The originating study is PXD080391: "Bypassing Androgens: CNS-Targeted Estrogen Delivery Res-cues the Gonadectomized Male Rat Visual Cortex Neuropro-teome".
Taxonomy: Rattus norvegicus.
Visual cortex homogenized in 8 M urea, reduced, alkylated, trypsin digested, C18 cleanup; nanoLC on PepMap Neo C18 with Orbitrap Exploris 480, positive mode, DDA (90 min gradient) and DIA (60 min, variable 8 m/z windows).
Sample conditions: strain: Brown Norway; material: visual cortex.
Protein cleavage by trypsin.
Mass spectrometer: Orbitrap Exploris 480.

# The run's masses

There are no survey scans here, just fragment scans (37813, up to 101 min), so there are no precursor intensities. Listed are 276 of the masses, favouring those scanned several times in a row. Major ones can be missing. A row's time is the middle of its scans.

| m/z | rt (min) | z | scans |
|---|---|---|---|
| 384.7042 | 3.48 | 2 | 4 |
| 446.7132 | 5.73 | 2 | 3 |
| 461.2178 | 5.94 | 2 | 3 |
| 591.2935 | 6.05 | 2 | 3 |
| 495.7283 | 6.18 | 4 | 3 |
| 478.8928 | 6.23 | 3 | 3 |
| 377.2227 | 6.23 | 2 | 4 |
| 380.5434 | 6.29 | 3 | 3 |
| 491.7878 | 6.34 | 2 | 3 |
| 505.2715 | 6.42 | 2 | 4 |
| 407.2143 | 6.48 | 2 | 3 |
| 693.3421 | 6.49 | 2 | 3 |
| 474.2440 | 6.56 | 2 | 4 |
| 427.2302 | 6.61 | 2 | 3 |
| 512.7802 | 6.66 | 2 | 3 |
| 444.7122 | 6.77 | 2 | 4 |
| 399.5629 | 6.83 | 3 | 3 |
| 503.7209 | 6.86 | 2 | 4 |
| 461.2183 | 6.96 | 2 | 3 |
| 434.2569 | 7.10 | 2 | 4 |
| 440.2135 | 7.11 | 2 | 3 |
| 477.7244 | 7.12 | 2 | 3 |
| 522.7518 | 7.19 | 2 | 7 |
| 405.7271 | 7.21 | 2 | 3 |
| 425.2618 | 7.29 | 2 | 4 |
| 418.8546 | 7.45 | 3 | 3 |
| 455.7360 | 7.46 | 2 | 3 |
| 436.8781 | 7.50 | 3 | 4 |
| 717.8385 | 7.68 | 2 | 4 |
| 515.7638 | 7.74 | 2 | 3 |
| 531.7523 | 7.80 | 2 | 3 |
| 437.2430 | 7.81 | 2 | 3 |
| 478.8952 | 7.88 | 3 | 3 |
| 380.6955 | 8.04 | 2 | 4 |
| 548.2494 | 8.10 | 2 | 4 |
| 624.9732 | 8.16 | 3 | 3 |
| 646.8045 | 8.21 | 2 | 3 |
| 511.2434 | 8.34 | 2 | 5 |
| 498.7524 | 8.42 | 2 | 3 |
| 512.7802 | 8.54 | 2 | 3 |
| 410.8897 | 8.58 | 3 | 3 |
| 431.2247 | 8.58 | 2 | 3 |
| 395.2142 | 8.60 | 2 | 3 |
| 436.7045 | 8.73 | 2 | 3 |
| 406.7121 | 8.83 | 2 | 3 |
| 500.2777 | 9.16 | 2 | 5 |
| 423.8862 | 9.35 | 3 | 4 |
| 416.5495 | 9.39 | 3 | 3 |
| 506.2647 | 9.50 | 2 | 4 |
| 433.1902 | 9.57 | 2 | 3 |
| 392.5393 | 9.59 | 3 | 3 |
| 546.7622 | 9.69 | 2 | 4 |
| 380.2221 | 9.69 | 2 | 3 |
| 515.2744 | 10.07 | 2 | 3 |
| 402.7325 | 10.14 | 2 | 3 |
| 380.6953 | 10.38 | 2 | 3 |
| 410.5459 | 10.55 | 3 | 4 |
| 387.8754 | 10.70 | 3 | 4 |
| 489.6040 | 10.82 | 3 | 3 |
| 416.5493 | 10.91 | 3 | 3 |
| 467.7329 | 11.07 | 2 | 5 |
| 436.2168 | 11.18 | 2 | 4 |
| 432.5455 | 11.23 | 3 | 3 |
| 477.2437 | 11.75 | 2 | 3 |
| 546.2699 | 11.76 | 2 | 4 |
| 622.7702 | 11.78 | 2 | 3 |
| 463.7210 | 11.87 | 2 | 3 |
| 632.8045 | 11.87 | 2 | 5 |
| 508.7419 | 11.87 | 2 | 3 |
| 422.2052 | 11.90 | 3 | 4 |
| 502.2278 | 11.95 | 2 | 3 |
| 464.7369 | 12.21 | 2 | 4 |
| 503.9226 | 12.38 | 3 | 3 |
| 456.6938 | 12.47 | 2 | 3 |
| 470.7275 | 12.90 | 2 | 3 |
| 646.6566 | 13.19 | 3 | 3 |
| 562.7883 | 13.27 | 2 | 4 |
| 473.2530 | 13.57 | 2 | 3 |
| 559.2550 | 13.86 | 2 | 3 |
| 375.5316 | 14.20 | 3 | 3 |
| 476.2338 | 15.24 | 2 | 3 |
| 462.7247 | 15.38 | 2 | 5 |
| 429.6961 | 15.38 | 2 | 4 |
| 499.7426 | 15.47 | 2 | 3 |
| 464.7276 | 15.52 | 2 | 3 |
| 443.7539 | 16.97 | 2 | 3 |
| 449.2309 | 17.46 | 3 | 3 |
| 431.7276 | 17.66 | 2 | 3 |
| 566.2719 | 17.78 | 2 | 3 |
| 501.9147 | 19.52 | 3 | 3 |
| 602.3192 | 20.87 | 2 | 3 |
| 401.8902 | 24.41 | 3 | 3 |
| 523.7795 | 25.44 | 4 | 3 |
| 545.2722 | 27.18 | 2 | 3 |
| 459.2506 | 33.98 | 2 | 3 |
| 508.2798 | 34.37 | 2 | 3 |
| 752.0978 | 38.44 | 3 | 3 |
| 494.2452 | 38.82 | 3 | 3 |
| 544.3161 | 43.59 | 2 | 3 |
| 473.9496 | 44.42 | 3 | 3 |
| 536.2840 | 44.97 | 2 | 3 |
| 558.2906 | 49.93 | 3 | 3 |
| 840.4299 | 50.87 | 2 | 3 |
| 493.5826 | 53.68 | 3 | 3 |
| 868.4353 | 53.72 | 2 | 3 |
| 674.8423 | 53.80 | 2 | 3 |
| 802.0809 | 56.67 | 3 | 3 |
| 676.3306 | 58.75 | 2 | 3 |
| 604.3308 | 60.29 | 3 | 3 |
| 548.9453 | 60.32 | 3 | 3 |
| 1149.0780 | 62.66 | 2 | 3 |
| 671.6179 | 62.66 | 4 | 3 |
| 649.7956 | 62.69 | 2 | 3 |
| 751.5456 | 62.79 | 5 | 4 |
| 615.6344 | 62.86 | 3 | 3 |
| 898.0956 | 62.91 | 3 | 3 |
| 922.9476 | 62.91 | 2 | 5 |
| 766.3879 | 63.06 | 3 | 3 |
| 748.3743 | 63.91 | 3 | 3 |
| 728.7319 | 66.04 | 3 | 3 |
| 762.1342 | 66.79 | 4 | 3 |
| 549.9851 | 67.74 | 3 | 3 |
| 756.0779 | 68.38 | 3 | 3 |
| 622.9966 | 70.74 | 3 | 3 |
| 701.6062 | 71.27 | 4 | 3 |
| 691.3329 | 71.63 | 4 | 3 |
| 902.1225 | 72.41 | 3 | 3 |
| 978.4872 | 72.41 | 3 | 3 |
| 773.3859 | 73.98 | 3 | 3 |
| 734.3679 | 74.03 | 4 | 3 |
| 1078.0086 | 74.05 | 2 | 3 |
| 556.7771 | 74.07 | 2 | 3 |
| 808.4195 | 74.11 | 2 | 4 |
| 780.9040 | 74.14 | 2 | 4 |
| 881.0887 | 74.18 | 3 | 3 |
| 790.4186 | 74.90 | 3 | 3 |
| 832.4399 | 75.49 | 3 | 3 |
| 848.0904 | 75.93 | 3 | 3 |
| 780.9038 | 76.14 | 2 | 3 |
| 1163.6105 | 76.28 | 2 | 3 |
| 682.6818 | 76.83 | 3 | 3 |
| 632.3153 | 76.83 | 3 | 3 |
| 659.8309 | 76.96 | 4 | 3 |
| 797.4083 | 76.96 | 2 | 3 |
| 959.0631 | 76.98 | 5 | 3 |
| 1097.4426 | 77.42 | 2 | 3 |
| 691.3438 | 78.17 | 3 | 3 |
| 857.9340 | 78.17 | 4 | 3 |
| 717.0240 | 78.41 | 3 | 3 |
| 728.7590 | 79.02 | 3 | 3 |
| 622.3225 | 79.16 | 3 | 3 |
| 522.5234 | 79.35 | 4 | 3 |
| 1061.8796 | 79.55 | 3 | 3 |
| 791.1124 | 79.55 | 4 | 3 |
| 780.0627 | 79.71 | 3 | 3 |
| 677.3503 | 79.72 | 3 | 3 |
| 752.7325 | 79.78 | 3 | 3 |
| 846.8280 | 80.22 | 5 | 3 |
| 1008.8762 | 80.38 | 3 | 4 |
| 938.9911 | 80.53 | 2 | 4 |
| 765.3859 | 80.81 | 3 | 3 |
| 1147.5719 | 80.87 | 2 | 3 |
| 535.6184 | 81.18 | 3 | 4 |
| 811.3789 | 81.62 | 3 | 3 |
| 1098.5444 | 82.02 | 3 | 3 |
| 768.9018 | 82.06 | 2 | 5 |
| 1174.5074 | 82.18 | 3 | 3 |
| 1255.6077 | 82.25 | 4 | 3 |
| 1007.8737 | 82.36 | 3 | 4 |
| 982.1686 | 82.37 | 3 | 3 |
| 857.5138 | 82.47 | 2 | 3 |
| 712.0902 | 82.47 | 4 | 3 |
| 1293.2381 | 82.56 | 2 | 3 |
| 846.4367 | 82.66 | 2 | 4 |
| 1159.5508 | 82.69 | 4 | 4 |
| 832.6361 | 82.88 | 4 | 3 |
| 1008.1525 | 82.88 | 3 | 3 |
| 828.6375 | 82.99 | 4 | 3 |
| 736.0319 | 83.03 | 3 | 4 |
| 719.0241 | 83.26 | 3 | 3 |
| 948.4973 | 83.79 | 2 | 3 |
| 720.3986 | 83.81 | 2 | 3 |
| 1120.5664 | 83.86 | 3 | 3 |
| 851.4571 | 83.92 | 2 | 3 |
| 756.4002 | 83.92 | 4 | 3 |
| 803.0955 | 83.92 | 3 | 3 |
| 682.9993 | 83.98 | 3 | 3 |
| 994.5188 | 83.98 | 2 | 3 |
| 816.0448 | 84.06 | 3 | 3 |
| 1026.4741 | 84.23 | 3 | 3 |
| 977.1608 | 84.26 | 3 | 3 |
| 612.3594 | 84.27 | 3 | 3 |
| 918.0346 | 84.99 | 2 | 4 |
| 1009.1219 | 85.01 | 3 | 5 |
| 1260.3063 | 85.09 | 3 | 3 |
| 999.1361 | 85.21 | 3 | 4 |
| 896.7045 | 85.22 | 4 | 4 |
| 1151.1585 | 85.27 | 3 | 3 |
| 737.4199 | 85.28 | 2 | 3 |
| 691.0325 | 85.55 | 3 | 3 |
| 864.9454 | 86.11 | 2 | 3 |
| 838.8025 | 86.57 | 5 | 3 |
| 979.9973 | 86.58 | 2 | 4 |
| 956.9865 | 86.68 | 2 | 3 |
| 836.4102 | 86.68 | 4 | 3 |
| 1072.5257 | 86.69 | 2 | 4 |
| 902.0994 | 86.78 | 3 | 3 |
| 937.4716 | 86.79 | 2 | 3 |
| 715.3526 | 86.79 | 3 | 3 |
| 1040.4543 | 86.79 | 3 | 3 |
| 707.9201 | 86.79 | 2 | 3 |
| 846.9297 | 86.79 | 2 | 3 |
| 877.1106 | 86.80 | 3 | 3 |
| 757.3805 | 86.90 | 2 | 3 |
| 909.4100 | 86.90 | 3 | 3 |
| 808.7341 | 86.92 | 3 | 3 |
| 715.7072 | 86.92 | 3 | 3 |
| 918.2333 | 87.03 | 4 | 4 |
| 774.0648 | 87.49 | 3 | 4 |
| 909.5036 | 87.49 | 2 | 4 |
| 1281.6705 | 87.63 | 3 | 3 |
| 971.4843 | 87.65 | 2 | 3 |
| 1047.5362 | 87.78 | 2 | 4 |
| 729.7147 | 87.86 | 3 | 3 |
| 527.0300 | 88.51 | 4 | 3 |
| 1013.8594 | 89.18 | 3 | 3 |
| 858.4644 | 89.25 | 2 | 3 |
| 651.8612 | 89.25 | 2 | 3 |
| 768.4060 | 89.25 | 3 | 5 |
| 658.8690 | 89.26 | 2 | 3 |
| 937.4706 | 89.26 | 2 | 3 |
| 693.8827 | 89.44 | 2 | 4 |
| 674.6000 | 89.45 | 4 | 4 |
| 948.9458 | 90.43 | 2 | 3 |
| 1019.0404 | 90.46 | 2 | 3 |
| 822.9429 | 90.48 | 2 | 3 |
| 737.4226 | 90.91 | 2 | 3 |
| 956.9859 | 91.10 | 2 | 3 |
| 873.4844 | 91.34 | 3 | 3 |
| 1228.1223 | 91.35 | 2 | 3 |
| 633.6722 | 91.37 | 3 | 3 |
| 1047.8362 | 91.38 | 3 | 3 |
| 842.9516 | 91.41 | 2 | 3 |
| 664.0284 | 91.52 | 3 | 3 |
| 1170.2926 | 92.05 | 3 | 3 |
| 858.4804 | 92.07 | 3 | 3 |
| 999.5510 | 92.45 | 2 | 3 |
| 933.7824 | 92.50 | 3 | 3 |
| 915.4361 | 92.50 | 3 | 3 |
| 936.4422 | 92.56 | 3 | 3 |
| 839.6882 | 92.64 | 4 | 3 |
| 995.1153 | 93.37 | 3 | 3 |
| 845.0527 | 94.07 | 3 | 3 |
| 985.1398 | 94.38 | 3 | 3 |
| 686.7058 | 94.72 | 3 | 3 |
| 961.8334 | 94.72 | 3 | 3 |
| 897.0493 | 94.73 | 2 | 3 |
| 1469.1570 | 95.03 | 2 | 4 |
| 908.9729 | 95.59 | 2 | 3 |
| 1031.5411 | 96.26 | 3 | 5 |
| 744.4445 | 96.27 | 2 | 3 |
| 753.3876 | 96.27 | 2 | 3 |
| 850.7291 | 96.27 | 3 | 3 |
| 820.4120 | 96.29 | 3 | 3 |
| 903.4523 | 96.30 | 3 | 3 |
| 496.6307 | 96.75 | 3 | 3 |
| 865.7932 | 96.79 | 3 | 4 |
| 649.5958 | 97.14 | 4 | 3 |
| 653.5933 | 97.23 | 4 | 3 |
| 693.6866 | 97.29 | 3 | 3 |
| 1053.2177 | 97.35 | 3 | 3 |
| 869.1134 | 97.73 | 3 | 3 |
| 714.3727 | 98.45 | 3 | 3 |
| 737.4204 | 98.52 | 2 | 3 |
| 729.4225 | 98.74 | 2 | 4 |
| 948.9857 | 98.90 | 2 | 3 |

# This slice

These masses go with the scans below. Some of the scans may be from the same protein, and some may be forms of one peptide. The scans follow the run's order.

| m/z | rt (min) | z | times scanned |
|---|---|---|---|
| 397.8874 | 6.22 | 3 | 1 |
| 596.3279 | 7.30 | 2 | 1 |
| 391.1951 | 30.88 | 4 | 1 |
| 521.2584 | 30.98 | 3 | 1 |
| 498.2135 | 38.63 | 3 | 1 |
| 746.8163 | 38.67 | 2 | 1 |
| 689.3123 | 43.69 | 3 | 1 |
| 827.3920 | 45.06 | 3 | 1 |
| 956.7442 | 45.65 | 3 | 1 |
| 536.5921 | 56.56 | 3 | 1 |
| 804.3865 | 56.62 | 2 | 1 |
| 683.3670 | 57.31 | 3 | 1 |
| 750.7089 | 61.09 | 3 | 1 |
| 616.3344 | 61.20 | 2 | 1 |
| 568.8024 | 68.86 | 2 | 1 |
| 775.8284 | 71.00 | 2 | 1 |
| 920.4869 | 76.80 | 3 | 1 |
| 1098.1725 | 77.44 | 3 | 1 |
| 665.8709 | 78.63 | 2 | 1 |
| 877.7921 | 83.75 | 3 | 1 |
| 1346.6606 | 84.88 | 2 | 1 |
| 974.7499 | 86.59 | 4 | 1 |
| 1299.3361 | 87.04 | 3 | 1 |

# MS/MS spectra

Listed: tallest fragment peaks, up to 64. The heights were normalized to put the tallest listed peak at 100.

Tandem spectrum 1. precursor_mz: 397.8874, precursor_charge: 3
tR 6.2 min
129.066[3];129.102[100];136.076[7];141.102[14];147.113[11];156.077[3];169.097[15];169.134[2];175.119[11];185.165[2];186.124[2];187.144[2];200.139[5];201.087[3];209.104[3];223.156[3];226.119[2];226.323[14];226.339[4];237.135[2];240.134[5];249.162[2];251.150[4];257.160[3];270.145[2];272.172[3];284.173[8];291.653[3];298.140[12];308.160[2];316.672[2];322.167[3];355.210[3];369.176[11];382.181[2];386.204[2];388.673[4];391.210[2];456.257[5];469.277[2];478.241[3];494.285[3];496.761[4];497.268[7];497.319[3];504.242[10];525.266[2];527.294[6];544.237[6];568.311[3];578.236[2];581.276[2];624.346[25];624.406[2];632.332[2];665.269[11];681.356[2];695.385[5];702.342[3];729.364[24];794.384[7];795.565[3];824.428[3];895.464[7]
Sequence: AKPAEAPATAHK
Certainty: 0.99
Peak annotations:
y1-H2O	129.10
y1	147.11
b2	200.14
b5-H2O++	240.13
internal PAT	270.15
y2	284.17
internal PAE	298.14
y3	355.21
internal PAEA	369.18
y4	456.26
a5	469.28
internal PATAH	478.24
y10++	496.76
b5	497.27
y5	527.29
b6	568.31
y6	624.35
y7	695.39
y8	824.43
y9	895.46

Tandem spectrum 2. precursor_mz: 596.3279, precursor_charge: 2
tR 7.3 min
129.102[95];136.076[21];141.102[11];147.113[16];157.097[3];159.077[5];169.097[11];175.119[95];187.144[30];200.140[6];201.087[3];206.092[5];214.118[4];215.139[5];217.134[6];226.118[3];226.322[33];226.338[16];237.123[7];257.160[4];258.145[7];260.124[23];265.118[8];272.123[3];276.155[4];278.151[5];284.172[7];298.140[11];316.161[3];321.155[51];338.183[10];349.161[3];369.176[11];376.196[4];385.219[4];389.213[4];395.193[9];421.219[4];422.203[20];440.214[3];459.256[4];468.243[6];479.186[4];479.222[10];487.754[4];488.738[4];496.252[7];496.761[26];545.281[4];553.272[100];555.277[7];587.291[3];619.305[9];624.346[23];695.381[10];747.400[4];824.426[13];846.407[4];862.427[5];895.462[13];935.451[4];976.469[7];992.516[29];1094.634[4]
The same neutral mass as scan 1, in a different charge state. Shared peaks include scan 1's b2, y1, y2, y6, y7, y8, y9 and y10++.
Sequence: AKPAEAPATAHK
Certainty: 0.99
Peak annotations:
y1-H2O	129.10
y1	147.11
b2	200.14
y2	284.17
y3-NH3	338.18
y10-H2O++	487.75
y10++	496.76
y6	624.35
y7	695.38
y8	824.43
y9	895.46
y10	992.52
Apparently also in the isolation window: TLNDKTENQK/2 at m/z 595.80, with b2 215.14, y3 389.21, y5 619.31, y6 747.40, y7 862.43, y8 976.47

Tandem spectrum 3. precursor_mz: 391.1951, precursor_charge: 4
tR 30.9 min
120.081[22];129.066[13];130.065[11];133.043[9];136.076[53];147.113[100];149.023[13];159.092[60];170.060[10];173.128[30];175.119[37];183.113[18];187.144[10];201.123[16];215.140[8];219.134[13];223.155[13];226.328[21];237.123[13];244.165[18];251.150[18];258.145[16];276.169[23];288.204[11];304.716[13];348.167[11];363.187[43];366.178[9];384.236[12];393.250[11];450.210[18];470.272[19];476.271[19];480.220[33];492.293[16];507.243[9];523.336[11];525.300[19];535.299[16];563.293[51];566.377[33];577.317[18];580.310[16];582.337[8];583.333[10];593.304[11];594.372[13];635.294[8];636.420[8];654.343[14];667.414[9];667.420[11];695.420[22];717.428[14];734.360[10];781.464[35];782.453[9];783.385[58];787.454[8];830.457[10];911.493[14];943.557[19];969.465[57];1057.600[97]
Sequence: HLDNLWEEHRGR
Certainty: 0.99
Peak annotations:
W immonium	159.09
y1	175.12
a2	223.16
b2	251.15
b3-H2O	348.17
b3	366.18
b4	480.22
y4	525.30
b5	593.30
y5	654.34
y6	783.39
y7	969.47
Apparently also in the isolation window: LNRPLTLSEK/3 at m/z 390.90, with y1 147.11, y3 363.19, b3 384.24, y4 476.27, y5 577.32, b5 594.37, b6 695.42, y7 787.45, y8 943.56, y9 1057.60

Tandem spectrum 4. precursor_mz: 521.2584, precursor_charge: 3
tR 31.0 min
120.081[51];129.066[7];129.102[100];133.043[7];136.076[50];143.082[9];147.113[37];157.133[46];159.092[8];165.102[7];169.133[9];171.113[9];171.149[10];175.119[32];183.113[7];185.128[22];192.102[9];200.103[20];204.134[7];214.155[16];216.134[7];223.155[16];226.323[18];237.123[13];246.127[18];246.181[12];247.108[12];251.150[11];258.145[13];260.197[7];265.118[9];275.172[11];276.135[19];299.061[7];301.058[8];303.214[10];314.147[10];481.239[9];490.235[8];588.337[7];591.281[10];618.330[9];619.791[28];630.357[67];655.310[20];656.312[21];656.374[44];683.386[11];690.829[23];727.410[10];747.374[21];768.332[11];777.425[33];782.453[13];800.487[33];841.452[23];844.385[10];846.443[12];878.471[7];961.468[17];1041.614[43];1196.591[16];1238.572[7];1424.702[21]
Sequence: HLDNLWEEHRGR
Certainty: 0.90
Peak annotations:
W immonium	159.09
y1	175.12
a2	223.16
b2	251.15
y10++	656.31
y9	1196.59
y11	1424.70

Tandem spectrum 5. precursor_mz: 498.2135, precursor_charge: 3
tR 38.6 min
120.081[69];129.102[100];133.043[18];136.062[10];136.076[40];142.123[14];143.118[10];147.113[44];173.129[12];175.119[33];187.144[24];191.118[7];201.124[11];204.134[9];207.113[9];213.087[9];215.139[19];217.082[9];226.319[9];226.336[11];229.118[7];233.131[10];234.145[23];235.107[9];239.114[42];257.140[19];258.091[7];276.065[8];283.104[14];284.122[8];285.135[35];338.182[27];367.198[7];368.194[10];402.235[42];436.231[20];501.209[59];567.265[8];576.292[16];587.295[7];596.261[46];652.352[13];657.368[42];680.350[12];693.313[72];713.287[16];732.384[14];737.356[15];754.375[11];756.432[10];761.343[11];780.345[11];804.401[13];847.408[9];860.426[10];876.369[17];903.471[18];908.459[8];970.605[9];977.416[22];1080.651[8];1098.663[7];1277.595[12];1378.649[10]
Sequence: HFTDPDSPC[+57.0215]FNR
Certainty: 0.99
Peak annotations:
F immonium	120.08
C(cam) immonium	133.04
y1	175.12
a2	257.14
b2	285.14
y3	436.23
b4	501.21
y4	596.26
y5	693.31
b6	713.29
y6	780.35
Apparently also in the isolation window: LTDC[+57.0215]VVMRDPASK/3 at m/z 497.91, with y1 147.11, b2 215.14, y2 234.15, y4 402.24, y7 804.40, y8 903.47, y11 1277.60, y12 1378.65

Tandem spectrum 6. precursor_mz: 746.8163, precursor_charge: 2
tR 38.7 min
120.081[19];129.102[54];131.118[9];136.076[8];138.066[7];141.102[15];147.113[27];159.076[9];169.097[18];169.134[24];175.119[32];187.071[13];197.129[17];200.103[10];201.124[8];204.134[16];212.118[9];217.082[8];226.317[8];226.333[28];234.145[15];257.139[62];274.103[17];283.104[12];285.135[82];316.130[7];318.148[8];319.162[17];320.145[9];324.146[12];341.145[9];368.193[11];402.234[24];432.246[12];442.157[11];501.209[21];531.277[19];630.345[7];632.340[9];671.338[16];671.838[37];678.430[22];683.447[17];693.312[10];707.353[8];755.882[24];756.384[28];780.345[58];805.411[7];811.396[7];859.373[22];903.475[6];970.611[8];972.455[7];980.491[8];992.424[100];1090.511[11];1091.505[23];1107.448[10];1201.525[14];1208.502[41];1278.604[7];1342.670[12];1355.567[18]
Same neutral mass as scan 5, in a different charge state and at about the same time. Shared peaks include that scan's b2, b4, y1, y5 and y6.
Sequence: HFTDPDSPC[+57.0215]FNR
Certainty: 0.99
Peak annotations:
F immonium	120.08
y1	175.12
a2	257.14
b2	285.14
b4	501.21
y5	693.31
y6	780.35
y8	992.42
y9	1107.45
y10	1208.50
y11	1355.57

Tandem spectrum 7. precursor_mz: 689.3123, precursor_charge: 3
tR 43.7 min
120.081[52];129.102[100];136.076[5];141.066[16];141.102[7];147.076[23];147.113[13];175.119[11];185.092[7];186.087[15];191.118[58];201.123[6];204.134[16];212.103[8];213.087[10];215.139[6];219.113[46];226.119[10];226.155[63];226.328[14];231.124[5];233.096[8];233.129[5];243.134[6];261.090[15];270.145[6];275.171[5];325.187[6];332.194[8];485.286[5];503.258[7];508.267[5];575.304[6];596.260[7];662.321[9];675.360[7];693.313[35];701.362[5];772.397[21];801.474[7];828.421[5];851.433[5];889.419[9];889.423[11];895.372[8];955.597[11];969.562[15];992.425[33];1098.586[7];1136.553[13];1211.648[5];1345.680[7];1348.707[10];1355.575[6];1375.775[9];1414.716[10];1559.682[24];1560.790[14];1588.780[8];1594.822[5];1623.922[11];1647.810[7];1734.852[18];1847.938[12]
Against scan 5, the neutral mass is about 573.30 Da heavier. Recurring here: scan 5's y1, y4 and y5.
Sequence: ANPYKHFTDPDSPC[+57.0215]FNR
Certainty: 0.90
Peak annotations:
F immonium	120.08
Y immonium	136.08
y1	175.12
b2	186.09
y4	596.26
y5	693.31
y7	895.37
y8	992.43
y11	1355.58
Apparently also in the isolation window: SGPKPFSAPKPQTSPSPKPATKKEPALLELEGK/5 at m/z 689.39, with y1 147.11, y2 204.13, y5 575.30, b7 701.36, b8 772.40, y7 801.47, y9 969.56, b16 1594.82, y15 1623.92

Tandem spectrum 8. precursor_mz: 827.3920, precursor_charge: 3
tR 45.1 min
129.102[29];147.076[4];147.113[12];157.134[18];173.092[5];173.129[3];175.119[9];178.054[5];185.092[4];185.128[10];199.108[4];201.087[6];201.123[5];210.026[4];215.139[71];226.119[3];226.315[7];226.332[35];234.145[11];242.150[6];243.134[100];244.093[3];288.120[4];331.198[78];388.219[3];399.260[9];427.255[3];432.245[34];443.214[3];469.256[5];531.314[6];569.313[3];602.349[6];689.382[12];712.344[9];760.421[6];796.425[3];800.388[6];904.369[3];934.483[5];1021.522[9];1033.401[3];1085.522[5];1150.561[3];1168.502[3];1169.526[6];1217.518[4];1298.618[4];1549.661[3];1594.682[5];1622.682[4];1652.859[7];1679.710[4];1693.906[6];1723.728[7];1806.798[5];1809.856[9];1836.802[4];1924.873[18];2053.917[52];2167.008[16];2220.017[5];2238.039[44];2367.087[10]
Sequence: LEAIEDDSARETESSSASAVTPSK
Certainty: 0.99
Peak annotations:
y1-H2O	129.10
y1	147.11
internal AI-CO	157.13
internal EA-CO	173.09
internal VT-CO	173.13
internal PS	185.09
internal AI	185.13
internal TP	199.11
internal EA	201.09
internal VT	201.12
a2	215.14
y2	234.15
b2	243.13
y3	331.20
a4	399.26
b4	427.26
y4	432.25
internal EAIE	443.21
y5	531.31
y6	602.35
y7	689.38
y8	760.42
y10	934.48
y11	1021.52
y12	1150.56
y18	1809.86
y19	1924.87
y20	2053.92
y21	2167.01
y22-H2O	2220.02
y22	2238.04
y23	2367.09

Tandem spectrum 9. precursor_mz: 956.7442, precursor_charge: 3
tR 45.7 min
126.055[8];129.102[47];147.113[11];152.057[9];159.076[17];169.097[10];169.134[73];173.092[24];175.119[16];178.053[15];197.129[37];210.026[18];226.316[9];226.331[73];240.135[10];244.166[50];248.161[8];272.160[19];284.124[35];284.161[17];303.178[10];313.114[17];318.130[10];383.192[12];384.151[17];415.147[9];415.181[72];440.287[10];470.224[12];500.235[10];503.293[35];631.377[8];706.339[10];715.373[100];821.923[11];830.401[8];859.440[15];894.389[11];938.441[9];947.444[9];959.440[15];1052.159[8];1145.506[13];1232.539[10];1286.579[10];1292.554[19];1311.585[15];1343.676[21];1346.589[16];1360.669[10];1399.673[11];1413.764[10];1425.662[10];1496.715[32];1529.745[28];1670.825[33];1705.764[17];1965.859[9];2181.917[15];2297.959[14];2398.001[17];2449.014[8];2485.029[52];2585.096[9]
Sequence: DAPVSTDSEMESGSKNSGEEDPDSLQR picked at isotope +1
Certainty: 0.99
Peak annotations:
a2	159.08
y1	175.12
b3	284.12
internal PVS	284.16
y2	303.18
b4	383.19
internal DPDS	415.15
b5	470.22
internal PVSTD	500.24
y4	503.29
y6	715.37
y7	830.40
y25+++	894.39
y8	959.44
y10	1145.51
y11	1232.54
y24++	1292.55
y12	1346.59
y16	1705.76
y18	1965.86
y20	2181.92
y22	2398.00
y23	2485.03

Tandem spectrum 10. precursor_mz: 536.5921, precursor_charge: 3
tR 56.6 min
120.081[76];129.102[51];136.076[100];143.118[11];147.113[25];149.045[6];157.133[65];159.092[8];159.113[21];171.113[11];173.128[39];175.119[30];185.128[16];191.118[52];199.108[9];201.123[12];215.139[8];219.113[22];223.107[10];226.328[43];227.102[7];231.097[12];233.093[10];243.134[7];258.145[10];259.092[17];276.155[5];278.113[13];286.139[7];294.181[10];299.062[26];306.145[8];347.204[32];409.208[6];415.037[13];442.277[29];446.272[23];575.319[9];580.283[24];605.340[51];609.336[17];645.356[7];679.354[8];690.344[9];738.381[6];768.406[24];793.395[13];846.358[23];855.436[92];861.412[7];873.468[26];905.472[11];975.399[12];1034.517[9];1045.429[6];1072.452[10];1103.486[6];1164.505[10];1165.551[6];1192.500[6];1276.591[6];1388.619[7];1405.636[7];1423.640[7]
Sequence: ALEEMESKDWLEK
Certainty: 0.99
Peak annotations:
y1-H2O	129.10
y1	147.11
a2	157.13
W immonium	159.09
b2	185.13
y2-H2O	258.15
y2	276.16
y4	575.32
y5	690.34
y7	905.47
y8	1034.52
y9	1165.55
y10-H2O	1276.59
y11-H2O	1405.64
y11	1423.64
Apparently also in the isolation window: VADPDHDHTGFLTEYVATR/4 at m/z 536.76, with b2 171.11, y1 175.12, b3 286.14, y3 347.20, y4 446.27, y5 609.34, y6 738.38, b10 1045.43, b11 1192.50

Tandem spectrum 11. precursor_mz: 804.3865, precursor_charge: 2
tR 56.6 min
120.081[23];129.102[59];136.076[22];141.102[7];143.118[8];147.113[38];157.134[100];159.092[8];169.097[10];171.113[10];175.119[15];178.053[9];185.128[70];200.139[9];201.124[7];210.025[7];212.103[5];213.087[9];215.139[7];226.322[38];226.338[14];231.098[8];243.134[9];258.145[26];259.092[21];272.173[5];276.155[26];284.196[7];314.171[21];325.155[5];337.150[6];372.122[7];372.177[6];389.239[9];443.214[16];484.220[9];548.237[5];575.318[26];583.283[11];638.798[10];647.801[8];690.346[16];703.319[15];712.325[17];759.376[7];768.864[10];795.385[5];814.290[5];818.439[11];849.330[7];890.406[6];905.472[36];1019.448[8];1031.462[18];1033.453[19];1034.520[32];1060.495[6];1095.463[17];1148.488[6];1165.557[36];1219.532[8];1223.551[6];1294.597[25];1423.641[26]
The same neutral mass as scan 10, in a different charge state and at about the same time. Recurring here: that scan's y1, y2, y4, y5, y7, y8, y9 and y11.
Sequence: ALEEMESKDWLEK
Certainty: 0.99
Peak annotations:
y1-H2O	129.10
y1	147.11
a2	157.13
W immonium	159.09
b2	185.13
internal LE-CO	215.14
internal EE-CO	231.10
internal LE	243.13
y2-H2O	258.15
internal EE	259.09
y2	276.16
b3	314.17
internal LEE	372.18
y3	389.24
b4	443.21
y4	575.32
y9++	583.28
y10-H2O++	638.80
y10++	647.80
y5	690.35
y11-H2O++	703.32
y11++	712.33
y12++	768.86
p-H2O++	795.39
y6	818.44
y7	905.47
b9	1033.45
y8	1034.52
y9	1165.56
b10	1219.53
y10	1294.60
y11	1423.64

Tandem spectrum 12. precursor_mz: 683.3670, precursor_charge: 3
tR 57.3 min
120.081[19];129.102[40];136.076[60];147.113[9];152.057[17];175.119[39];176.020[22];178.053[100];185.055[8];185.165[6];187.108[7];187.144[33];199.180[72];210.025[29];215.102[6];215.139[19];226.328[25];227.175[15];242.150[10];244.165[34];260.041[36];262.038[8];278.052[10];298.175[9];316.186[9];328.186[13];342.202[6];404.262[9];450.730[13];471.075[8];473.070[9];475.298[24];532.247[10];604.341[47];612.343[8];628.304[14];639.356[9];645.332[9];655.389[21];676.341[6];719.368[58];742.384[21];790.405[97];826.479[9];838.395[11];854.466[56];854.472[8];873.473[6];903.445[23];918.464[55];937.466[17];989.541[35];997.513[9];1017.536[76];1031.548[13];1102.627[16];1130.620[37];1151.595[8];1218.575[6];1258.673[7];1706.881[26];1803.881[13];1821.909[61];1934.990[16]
Sequence: LIDLRNEYLQADEATKR
Certainty: 0.99
Peak annotations:
Y immonium	136.08
y1	175.12
a2	199.18
b2	227.18
internal LQ	242.15
b3	342.20
y3	404.26
y8-H2O++	450.73
y4	475.30
y5	604.34
y6	719.37
y7	790.41
a7	826.48
b7	854.47
y8	918.46
a8	989.54
b8	1017.54
y9	1031.55
a9	1102.63
b9	1130.62
b10	1258.67
y14	1706.88
y15	1821.91
y16	1934.99
Apparently also in the isolation window: TLTIVDTGIGM[+15.9949]TK/2 at m/z 683.37, with y1 147.11, b2 215.14, b3 316.19, y8 838.40, y9 937.47, y11 1151.60

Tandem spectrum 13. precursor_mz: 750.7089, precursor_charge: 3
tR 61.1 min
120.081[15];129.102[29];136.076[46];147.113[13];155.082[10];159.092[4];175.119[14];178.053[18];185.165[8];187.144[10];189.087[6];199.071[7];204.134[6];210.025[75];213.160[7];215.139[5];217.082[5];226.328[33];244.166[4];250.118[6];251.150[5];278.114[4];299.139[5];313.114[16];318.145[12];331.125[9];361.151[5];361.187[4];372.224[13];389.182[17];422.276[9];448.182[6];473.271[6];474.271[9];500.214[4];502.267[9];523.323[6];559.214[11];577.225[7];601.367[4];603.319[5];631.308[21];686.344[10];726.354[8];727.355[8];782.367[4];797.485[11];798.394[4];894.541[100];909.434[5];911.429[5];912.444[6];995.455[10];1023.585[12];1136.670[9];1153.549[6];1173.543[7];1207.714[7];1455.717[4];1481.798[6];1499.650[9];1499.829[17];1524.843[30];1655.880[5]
Sequence: ESNYTMPGYALEPPVKTPAGK
Certainty: 0.99
Peak annotations:
y1-H2O	129.10
Y immonium	136.08
y1	147.11
a2	189.09
b2-H2O	199.07
y2	204.13
b2	217.08
b3-H2O	313.11
internal PGY	318.15
b3	331.13
y4	372.22
internal PGYA	389.18
internal PPVK	422.28
y5	473.27
internal PGYAL	502.27
internal PPVKT	523.32
b5-H2O	577.23
y6	601.37
internal PGYALE	631.31
y8	797.49
y9	894.54
y10	1023.59
y11	1136.67
y12	1207.71
y15	1524.84
y16	1655.88

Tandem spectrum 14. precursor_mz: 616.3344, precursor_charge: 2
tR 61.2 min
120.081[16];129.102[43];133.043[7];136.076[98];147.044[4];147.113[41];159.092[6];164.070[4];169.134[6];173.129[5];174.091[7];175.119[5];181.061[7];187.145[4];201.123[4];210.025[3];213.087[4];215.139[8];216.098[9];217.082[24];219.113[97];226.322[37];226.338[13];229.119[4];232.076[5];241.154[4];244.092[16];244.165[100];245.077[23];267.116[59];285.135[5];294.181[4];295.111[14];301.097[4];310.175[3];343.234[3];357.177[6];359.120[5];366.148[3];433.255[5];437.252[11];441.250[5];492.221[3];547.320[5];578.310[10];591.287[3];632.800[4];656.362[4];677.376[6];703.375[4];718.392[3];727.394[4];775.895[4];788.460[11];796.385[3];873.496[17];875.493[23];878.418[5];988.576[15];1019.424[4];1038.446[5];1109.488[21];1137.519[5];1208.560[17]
Sequence: NELSGALTGLTR
Certainty: 0.45
Peak annotations:
y1	175.12
a2	216.10
b2	244.09
b3	357.18
y5	547.32
y8	788.46
y9	875.49
y10	988.58

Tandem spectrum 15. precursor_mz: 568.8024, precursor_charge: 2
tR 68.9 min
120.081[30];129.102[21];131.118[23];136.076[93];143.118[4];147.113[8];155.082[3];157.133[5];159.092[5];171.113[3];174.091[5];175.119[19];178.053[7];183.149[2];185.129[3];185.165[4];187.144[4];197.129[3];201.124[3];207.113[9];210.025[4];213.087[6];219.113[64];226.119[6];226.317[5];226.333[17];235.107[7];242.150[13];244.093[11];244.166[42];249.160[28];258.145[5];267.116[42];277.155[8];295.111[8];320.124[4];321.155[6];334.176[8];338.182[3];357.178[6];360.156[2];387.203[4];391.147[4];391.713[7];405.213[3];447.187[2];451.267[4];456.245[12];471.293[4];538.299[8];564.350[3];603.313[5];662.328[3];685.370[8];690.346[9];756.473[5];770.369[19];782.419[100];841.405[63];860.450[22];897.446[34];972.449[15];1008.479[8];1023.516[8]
Sequence: IYGISFPDPK
Certainty: 0.99
Peak annotations:
F immonium	120.08
y1-H2O	129.10
Y immonium	136.08
y1	147.11
y2	244.17
a2	249.16
internal GIS	258.15
b2	277.16
b3	334.18
internal FPD	360.16
internal GISF	405.21
internal SFPD	447.19
y4	456.25
y5	603.31
y6	690.35
y8	860.45
y9	1023.52
Apparently also in the isolation window: LQDPFSLYR/2 at m/z 569.80, with y1 175.12, b2 242.15, y2 338.18, b3 357.18, y3 451.27, y4 538.30, y5 685.37, y6 782.42, y7 897.45

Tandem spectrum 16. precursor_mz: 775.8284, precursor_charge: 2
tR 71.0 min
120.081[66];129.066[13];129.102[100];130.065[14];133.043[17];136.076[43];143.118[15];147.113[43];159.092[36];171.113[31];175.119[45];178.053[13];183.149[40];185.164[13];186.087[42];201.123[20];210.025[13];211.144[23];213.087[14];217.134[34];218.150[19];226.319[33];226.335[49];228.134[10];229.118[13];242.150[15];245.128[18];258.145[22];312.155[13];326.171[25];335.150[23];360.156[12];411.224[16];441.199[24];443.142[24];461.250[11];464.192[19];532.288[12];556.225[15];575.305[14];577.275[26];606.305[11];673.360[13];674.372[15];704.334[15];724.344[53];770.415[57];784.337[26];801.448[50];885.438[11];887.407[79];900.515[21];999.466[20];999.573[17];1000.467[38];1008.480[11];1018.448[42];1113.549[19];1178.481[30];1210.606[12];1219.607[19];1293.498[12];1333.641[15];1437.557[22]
Sequence: LGSDC[+57.0215]MYFLEC[+57.0215]R
Certainty: 0.99
Peak annotations:
F immonium	120.08
C(cam) immonium	133.04
Y immonium	136.08
a2	143.12
b2	171.11
y1	175.12
b3	258.15
y2	335.15
y3	464.19
y4	577.28
y5	724.34
y6	887.41
y7	1018.45
y8	1178.48
y9	1293.50
y11	1437.56

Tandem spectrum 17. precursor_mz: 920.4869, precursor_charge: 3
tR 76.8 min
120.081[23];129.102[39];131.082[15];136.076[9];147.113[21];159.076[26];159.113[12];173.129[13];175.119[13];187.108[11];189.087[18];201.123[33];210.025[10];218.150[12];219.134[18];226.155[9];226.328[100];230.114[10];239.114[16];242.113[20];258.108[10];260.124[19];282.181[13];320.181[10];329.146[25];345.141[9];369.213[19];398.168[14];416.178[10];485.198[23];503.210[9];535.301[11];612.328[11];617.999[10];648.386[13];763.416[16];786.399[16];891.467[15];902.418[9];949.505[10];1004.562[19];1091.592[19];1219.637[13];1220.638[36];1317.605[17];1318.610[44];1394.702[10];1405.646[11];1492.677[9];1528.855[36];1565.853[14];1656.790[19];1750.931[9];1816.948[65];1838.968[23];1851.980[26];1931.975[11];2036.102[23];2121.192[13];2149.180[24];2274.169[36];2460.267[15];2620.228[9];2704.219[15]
Sequence: LSVSVTQLDPKEEELSLQDITMRK
Certainty: 0.99
Peak annotations:
y1-H2O	129.10
y1	147.11
a2	173.13
b2	201.12
b3-H2O	282.18
b4-H2O	369.21
y4	535.30
y5	648.39
y6	763.42
y7	891.47
y8	1004.56
y9	1091.59
y15	1816.95
y16	1931.98
y19	2274.17
y21	2460.27

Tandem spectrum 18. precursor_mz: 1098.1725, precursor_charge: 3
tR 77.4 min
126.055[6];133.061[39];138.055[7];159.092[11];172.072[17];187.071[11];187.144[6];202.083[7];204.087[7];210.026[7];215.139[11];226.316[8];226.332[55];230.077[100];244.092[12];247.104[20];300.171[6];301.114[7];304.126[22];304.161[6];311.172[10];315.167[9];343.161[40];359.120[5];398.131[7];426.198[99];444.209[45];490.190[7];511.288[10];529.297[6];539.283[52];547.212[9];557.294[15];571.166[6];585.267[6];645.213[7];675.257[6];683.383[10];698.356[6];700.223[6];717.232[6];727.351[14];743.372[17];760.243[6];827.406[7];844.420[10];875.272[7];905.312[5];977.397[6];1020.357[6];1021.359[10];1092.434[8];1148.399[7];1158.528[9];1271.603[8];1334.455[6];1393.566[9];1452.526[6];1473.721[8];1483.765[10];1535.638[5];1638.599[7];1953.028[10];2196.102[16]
Sequence: TTAQASSNTELALGGAAAAAAASDVDQEDSVDER
Certainty: 0.60
Peak annotations:
y2	304.16
y9	1092.43
b12-NH3	1158.53
b13-NH3	1271.60
y12	1393.57
b16	1473.72
y14	1535.64
Apparently also in the isolation window: DNLTLWTSDQQDDDGGEGNN/2 at m/z 1097.44, with y1 133.06, b2 230.08, y2 247.10, y3 304.13, b3 343.16, b4 444.21, y5 490.19, y6 547.21, b5 557.29, b6 743.37, b7 844.42, y11 1148.40

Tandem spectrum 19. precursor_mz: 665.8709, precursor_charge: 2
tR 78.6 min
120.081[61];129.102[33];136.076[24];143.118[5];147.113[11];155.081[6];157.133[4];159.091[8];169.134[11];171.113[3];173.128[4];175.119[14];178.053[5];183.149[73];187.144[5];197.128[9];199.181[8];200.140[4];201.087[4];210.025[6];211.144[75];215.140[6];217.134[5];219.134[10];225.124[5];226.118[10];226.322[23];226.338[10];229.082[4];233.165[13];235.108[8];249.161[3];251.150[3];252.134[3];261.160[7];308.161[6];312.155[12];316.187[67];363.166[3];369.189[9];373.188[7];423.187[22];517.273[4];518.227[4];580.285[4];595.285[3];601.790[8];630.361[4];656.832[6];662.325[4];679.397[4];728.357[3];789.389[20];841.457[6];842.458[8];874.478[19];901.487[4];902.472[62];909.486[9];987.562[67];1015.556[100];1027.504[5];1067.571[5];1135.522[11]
Sequence: RPDLYGSLLPLS
Certainty: 0.90
Peak annotations:
Y immonium	136.08
y2	219.13
y3	316.19
b3	369.19
b7	789.39
a8	874.48
b8	902.47
a9	987.56
b9	1015.56

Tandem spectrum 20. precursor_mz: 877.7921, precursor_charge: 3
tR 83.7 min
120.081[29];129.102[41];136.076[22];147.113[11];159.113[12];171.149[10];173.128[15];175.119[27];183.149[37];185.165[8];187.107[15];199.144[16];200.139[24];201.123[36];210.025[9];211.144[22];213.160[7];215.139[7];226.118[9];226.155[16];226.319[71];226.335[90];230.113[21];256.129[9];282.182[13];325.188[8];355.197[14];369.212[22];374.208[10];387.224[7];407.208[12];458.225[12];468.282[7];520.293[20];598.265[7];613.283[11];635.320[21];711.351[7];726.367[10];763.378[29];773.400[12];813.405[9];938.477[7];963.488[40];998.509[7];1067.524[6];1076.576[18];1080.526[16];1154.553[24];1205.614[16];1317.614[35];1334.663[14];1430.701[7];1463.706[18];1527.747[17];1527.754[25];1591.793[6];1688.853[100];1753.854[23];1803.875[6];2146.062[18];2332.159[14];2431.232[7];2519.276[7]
Against scan 17, this peptide measures about 128.08 Da lighter. The peaks in common include that scan's b2. Shifted by that mass: that scan's y4 to 407.21 (y3 here), y5 to 520.29 (y4 here), y6 to 635.32 (y5 here), y7 to 763.38 (y6 here), y9 to 963.49 (y8 here).
Sequence: LSVSVTQLDPKEEELSLQDITMR
Certainty: 0.99
Peak annotations:
internal SV-CO	159.11
a2	173.13
y1	175.12
internal SV	187.11
b2	201.12
internal IT	215.14
internal PK	226.16
internal TQ	230.11
b3-H2O	282.18
internal PKE	355.20
b4-H2O	369.21
b4	387.22
y3	407.21
internal TQLD	458.23
b5-H2O	468.28
y4	520.29
internal PKEEE	613.28
y5	635.32
internal PKEEEL	726.37
y6	763.38
y8	963.49
y9	1076.58
y10	1205.61
y11	1334.66
y12	1463.71
y13	1591.79
y14	1688.85
y15	1803.88
y18	2146.06
y20	2332.16
y21	2431.23

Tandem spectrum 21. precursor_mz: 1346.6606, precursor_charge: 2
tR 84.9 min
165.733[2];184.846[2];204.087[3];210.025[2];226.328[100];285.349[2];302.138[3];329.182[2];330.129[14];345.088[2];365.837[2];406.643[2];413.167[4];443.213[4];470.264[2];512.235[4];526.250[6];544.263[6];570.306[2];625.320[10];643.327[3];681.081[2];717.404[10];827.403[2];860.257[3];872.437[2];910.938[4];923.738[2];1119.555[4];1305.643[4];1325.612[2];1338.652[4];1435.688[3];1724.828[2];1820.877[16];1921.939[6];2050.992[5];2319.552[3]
Sequence: N[+0.9840]DVITVQTPAFAESVTEGDVRWEK
Certainty: 0.90
Peak annotations:
a3	302.14
internal TVQ	329.18
b3	330.13
b4	443.21
b5-H2O	526.25
b5	544.26
b6-H2O	625.32
b6	643.33
y5	717.40
b8	872.44
y16++	910.94
y9	1119.56
y11	1305.64
y16	1820.88
y17	1921.94

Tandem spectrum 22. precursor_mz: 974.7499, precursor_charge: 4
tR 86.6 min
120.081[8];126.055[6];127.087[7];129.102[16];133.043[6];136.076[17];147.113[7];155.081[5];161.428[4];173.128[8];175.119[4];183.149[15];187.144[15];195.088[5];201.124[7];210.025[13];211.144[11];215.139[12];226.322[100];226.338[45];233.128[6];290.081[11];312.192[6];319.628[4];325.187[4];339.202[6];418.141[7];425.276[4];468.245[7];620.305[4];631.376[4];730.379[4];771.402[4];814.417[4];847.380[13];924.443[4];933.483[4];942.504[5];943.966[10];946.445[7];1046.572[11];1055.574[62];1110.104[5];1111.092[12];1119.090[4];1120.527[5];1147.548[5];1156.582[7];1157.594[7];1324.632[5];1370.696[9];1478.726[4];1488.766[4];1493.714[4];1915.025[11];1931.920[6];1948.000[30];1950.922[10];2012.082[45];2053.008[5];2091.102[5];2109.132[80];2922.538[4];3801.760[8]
Sequence: TLPIPLQETYDVC[+57.0215]EQPPPLNVLTPYRDDGKEGLK
Certainty: 0.90
Peak annotations:
y1-H2O	129.10
C(cam) immonium	133.04
Y immonium	136.08
y1	147.11
a2	187.14
b2	215.14
b3	312.19
internal PLN	325.19
internal PLQ	339.20
internal C[+57.0215]EQ	418.14
b4	425.28
internal PLQE	468.25
y6	631.38
y20-H2O++	1110.10
y20++	1119.09
y17	1915.03
y18	2012.08
y19	2109.13

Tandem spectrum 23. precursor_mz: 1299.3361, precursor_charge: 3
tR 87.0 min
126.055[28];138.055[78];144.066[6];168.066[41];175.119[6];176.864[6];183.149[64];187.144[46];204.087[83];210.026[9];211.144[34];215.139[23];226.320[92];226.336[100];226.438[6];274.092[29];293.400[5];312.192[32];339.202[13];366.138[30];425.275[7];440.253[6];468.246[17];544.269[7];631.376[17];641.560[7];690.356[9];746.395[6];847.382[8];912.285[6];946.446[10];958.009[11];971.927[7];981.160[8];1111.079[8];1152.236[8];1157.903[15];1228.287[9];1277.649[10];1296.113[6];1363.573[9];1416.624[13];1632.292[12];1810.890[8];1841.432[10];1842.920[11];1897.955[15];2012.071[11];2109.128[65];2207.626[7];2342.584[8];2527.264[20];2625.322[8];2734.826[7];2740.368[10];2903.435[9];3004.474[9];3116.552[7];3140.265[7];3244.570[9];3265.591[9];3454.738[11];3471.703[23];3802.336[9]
Same neutral mass as scan 22, in a different charge state and at about the same time. Shared peaks include scan 22's b2, b3, b4, y6, y18 and y19.
Sequence: TLPIPLQETYDVC[+57.0215]EQPPPLNVLTPYRDDGKEGLK
Certainty: 0.90
Peak annotations:
a2	187.14
b2	215.14
b3	312.19
internal PLQ	339.20
b4	425.28
internal PLQE	468.25
y6	631.38
y7	746.40
y17++	958.01
y11	1277.65
y32++	1841.43
y33++	1897.96
y18	2012.07
y19	2109.13
y23	2625.32
y24	2740.37
y25	2903.44
y26	3004.47
y28-NH3	3244.57
b28	3265.59
y30-NH3	3454.74
y30	3471.70

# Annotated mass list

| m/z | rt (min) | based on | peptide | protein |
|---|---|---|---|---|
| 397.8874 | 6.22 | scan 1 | AKPAEAPATAHK | a variant or close relative of Dlst |
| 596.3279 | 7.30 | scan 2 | AKPAEAPATAHK | a variant or close relative of Dlst |
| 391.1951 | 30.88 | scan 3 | HLDNLWEEHRGR | Rnf14 |
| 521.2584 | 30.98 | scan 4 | HLDNLWEEHRGR | Rnf14 |
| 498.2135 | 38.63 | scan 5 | HFTDPDSPC[+57.0215]FNR | Rnf14 |
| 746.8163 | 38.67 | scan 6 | HFTDPDSPC[+57.0215]FNR | Rnf14 |
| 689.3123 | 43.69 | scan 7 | ANPYKHFTDPDSPC[+57.0215]FNR | Rnf14 |
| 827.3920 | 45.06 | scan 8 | LEAIEDDSARETESSSASAVTPSK | Usp14 |
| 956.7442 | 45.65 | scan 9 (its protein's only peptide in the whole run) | DAPVSTDSEMESGSKNSGEEDPDSLQR picked at isotope +1 | Arhgap25 (rests on one peptide) |
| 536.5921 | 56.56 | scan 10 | ALEEMESKDWLEK | Rnf14 |
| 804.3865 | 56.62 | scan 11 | ALEEMESKDWLEK | Rnf14 |
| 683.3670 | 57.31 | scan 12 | LIDLRNEYLQADEATKR | Rnf14 |
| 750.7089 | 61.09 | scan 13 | ESNYTMPGYALEPPVKTPAGK | Nit1 |
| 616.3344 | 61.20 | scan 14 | NELSGALTGLTR (only a guess) | Tars1, if the peptide is right |
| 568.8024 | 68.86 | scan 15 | IYGISFPDPK | Tars1 |
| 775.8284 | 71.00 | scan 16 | LGSDC[+57.0215]MYFLEC[+57.0215]R | Rnf14 |
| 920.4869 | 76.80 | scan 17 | LSVSVTQLDPKEEELSLQDITMRK | Wasf1 |
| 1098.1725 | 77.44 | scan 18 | TTAQASSNTELALGGAAAAAAASDVDQEDSVDER (uncertain) | Rnf14, if the peptide is right |
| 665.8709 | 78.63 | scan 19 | RPDLYGSLLPLS | Nit1 |
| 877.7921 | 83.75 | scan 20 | LSVSVTQLDPKEEELSLQDITMR | Wasf1 |
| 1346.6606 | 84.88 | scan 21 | N[+0.9840]DVITVQTPAFAESVTEGDVRWEK | Dlst |
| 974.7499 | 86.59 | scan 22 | TLPIPLQETYDVC[+57.0215]EQPPPLNVLTPYRDDGKEGLK | Wasf1 |
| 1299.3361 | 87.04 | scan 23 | TLPIPLQETYDVC[+57.0215]EQPPPLNVLTPYRDDGKEGLK | Wasf1 |

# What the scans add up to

- Scans 1, 2 and 21: 2 peptides of Dihydrolipoyllysine-residue succinyltransferase component of 2-oxoglutarate dehydrogenase complex, mitochondrial (Dlst, Q01205) or of its close relatives.
- Scans 3, 4, 5, 6, 7, 10, 11, 12 and 16: 6 peptides of E3 ubiquitin-protein ligase RNF14 (Rnf14, A6J3G1). These scans cover residues 109-120, 233-244, 362-378, 392-404 and 445-461 of its 479 residues. Scan 18 may belong here too.
- Scans 13 and 19: 2 peptides of Deaminated glutathione amidase (Nit1, Q7TQ94). These scans cover residues 178-198 and 316-327 of its 327 residues.
- Scans 17, 20, 22 and 23: 3 peptides of Actin-binding protein WASF1 (Wasf1, Q5BJU7). These scans cover residues 76-99 and 116-149 of its 559 residues.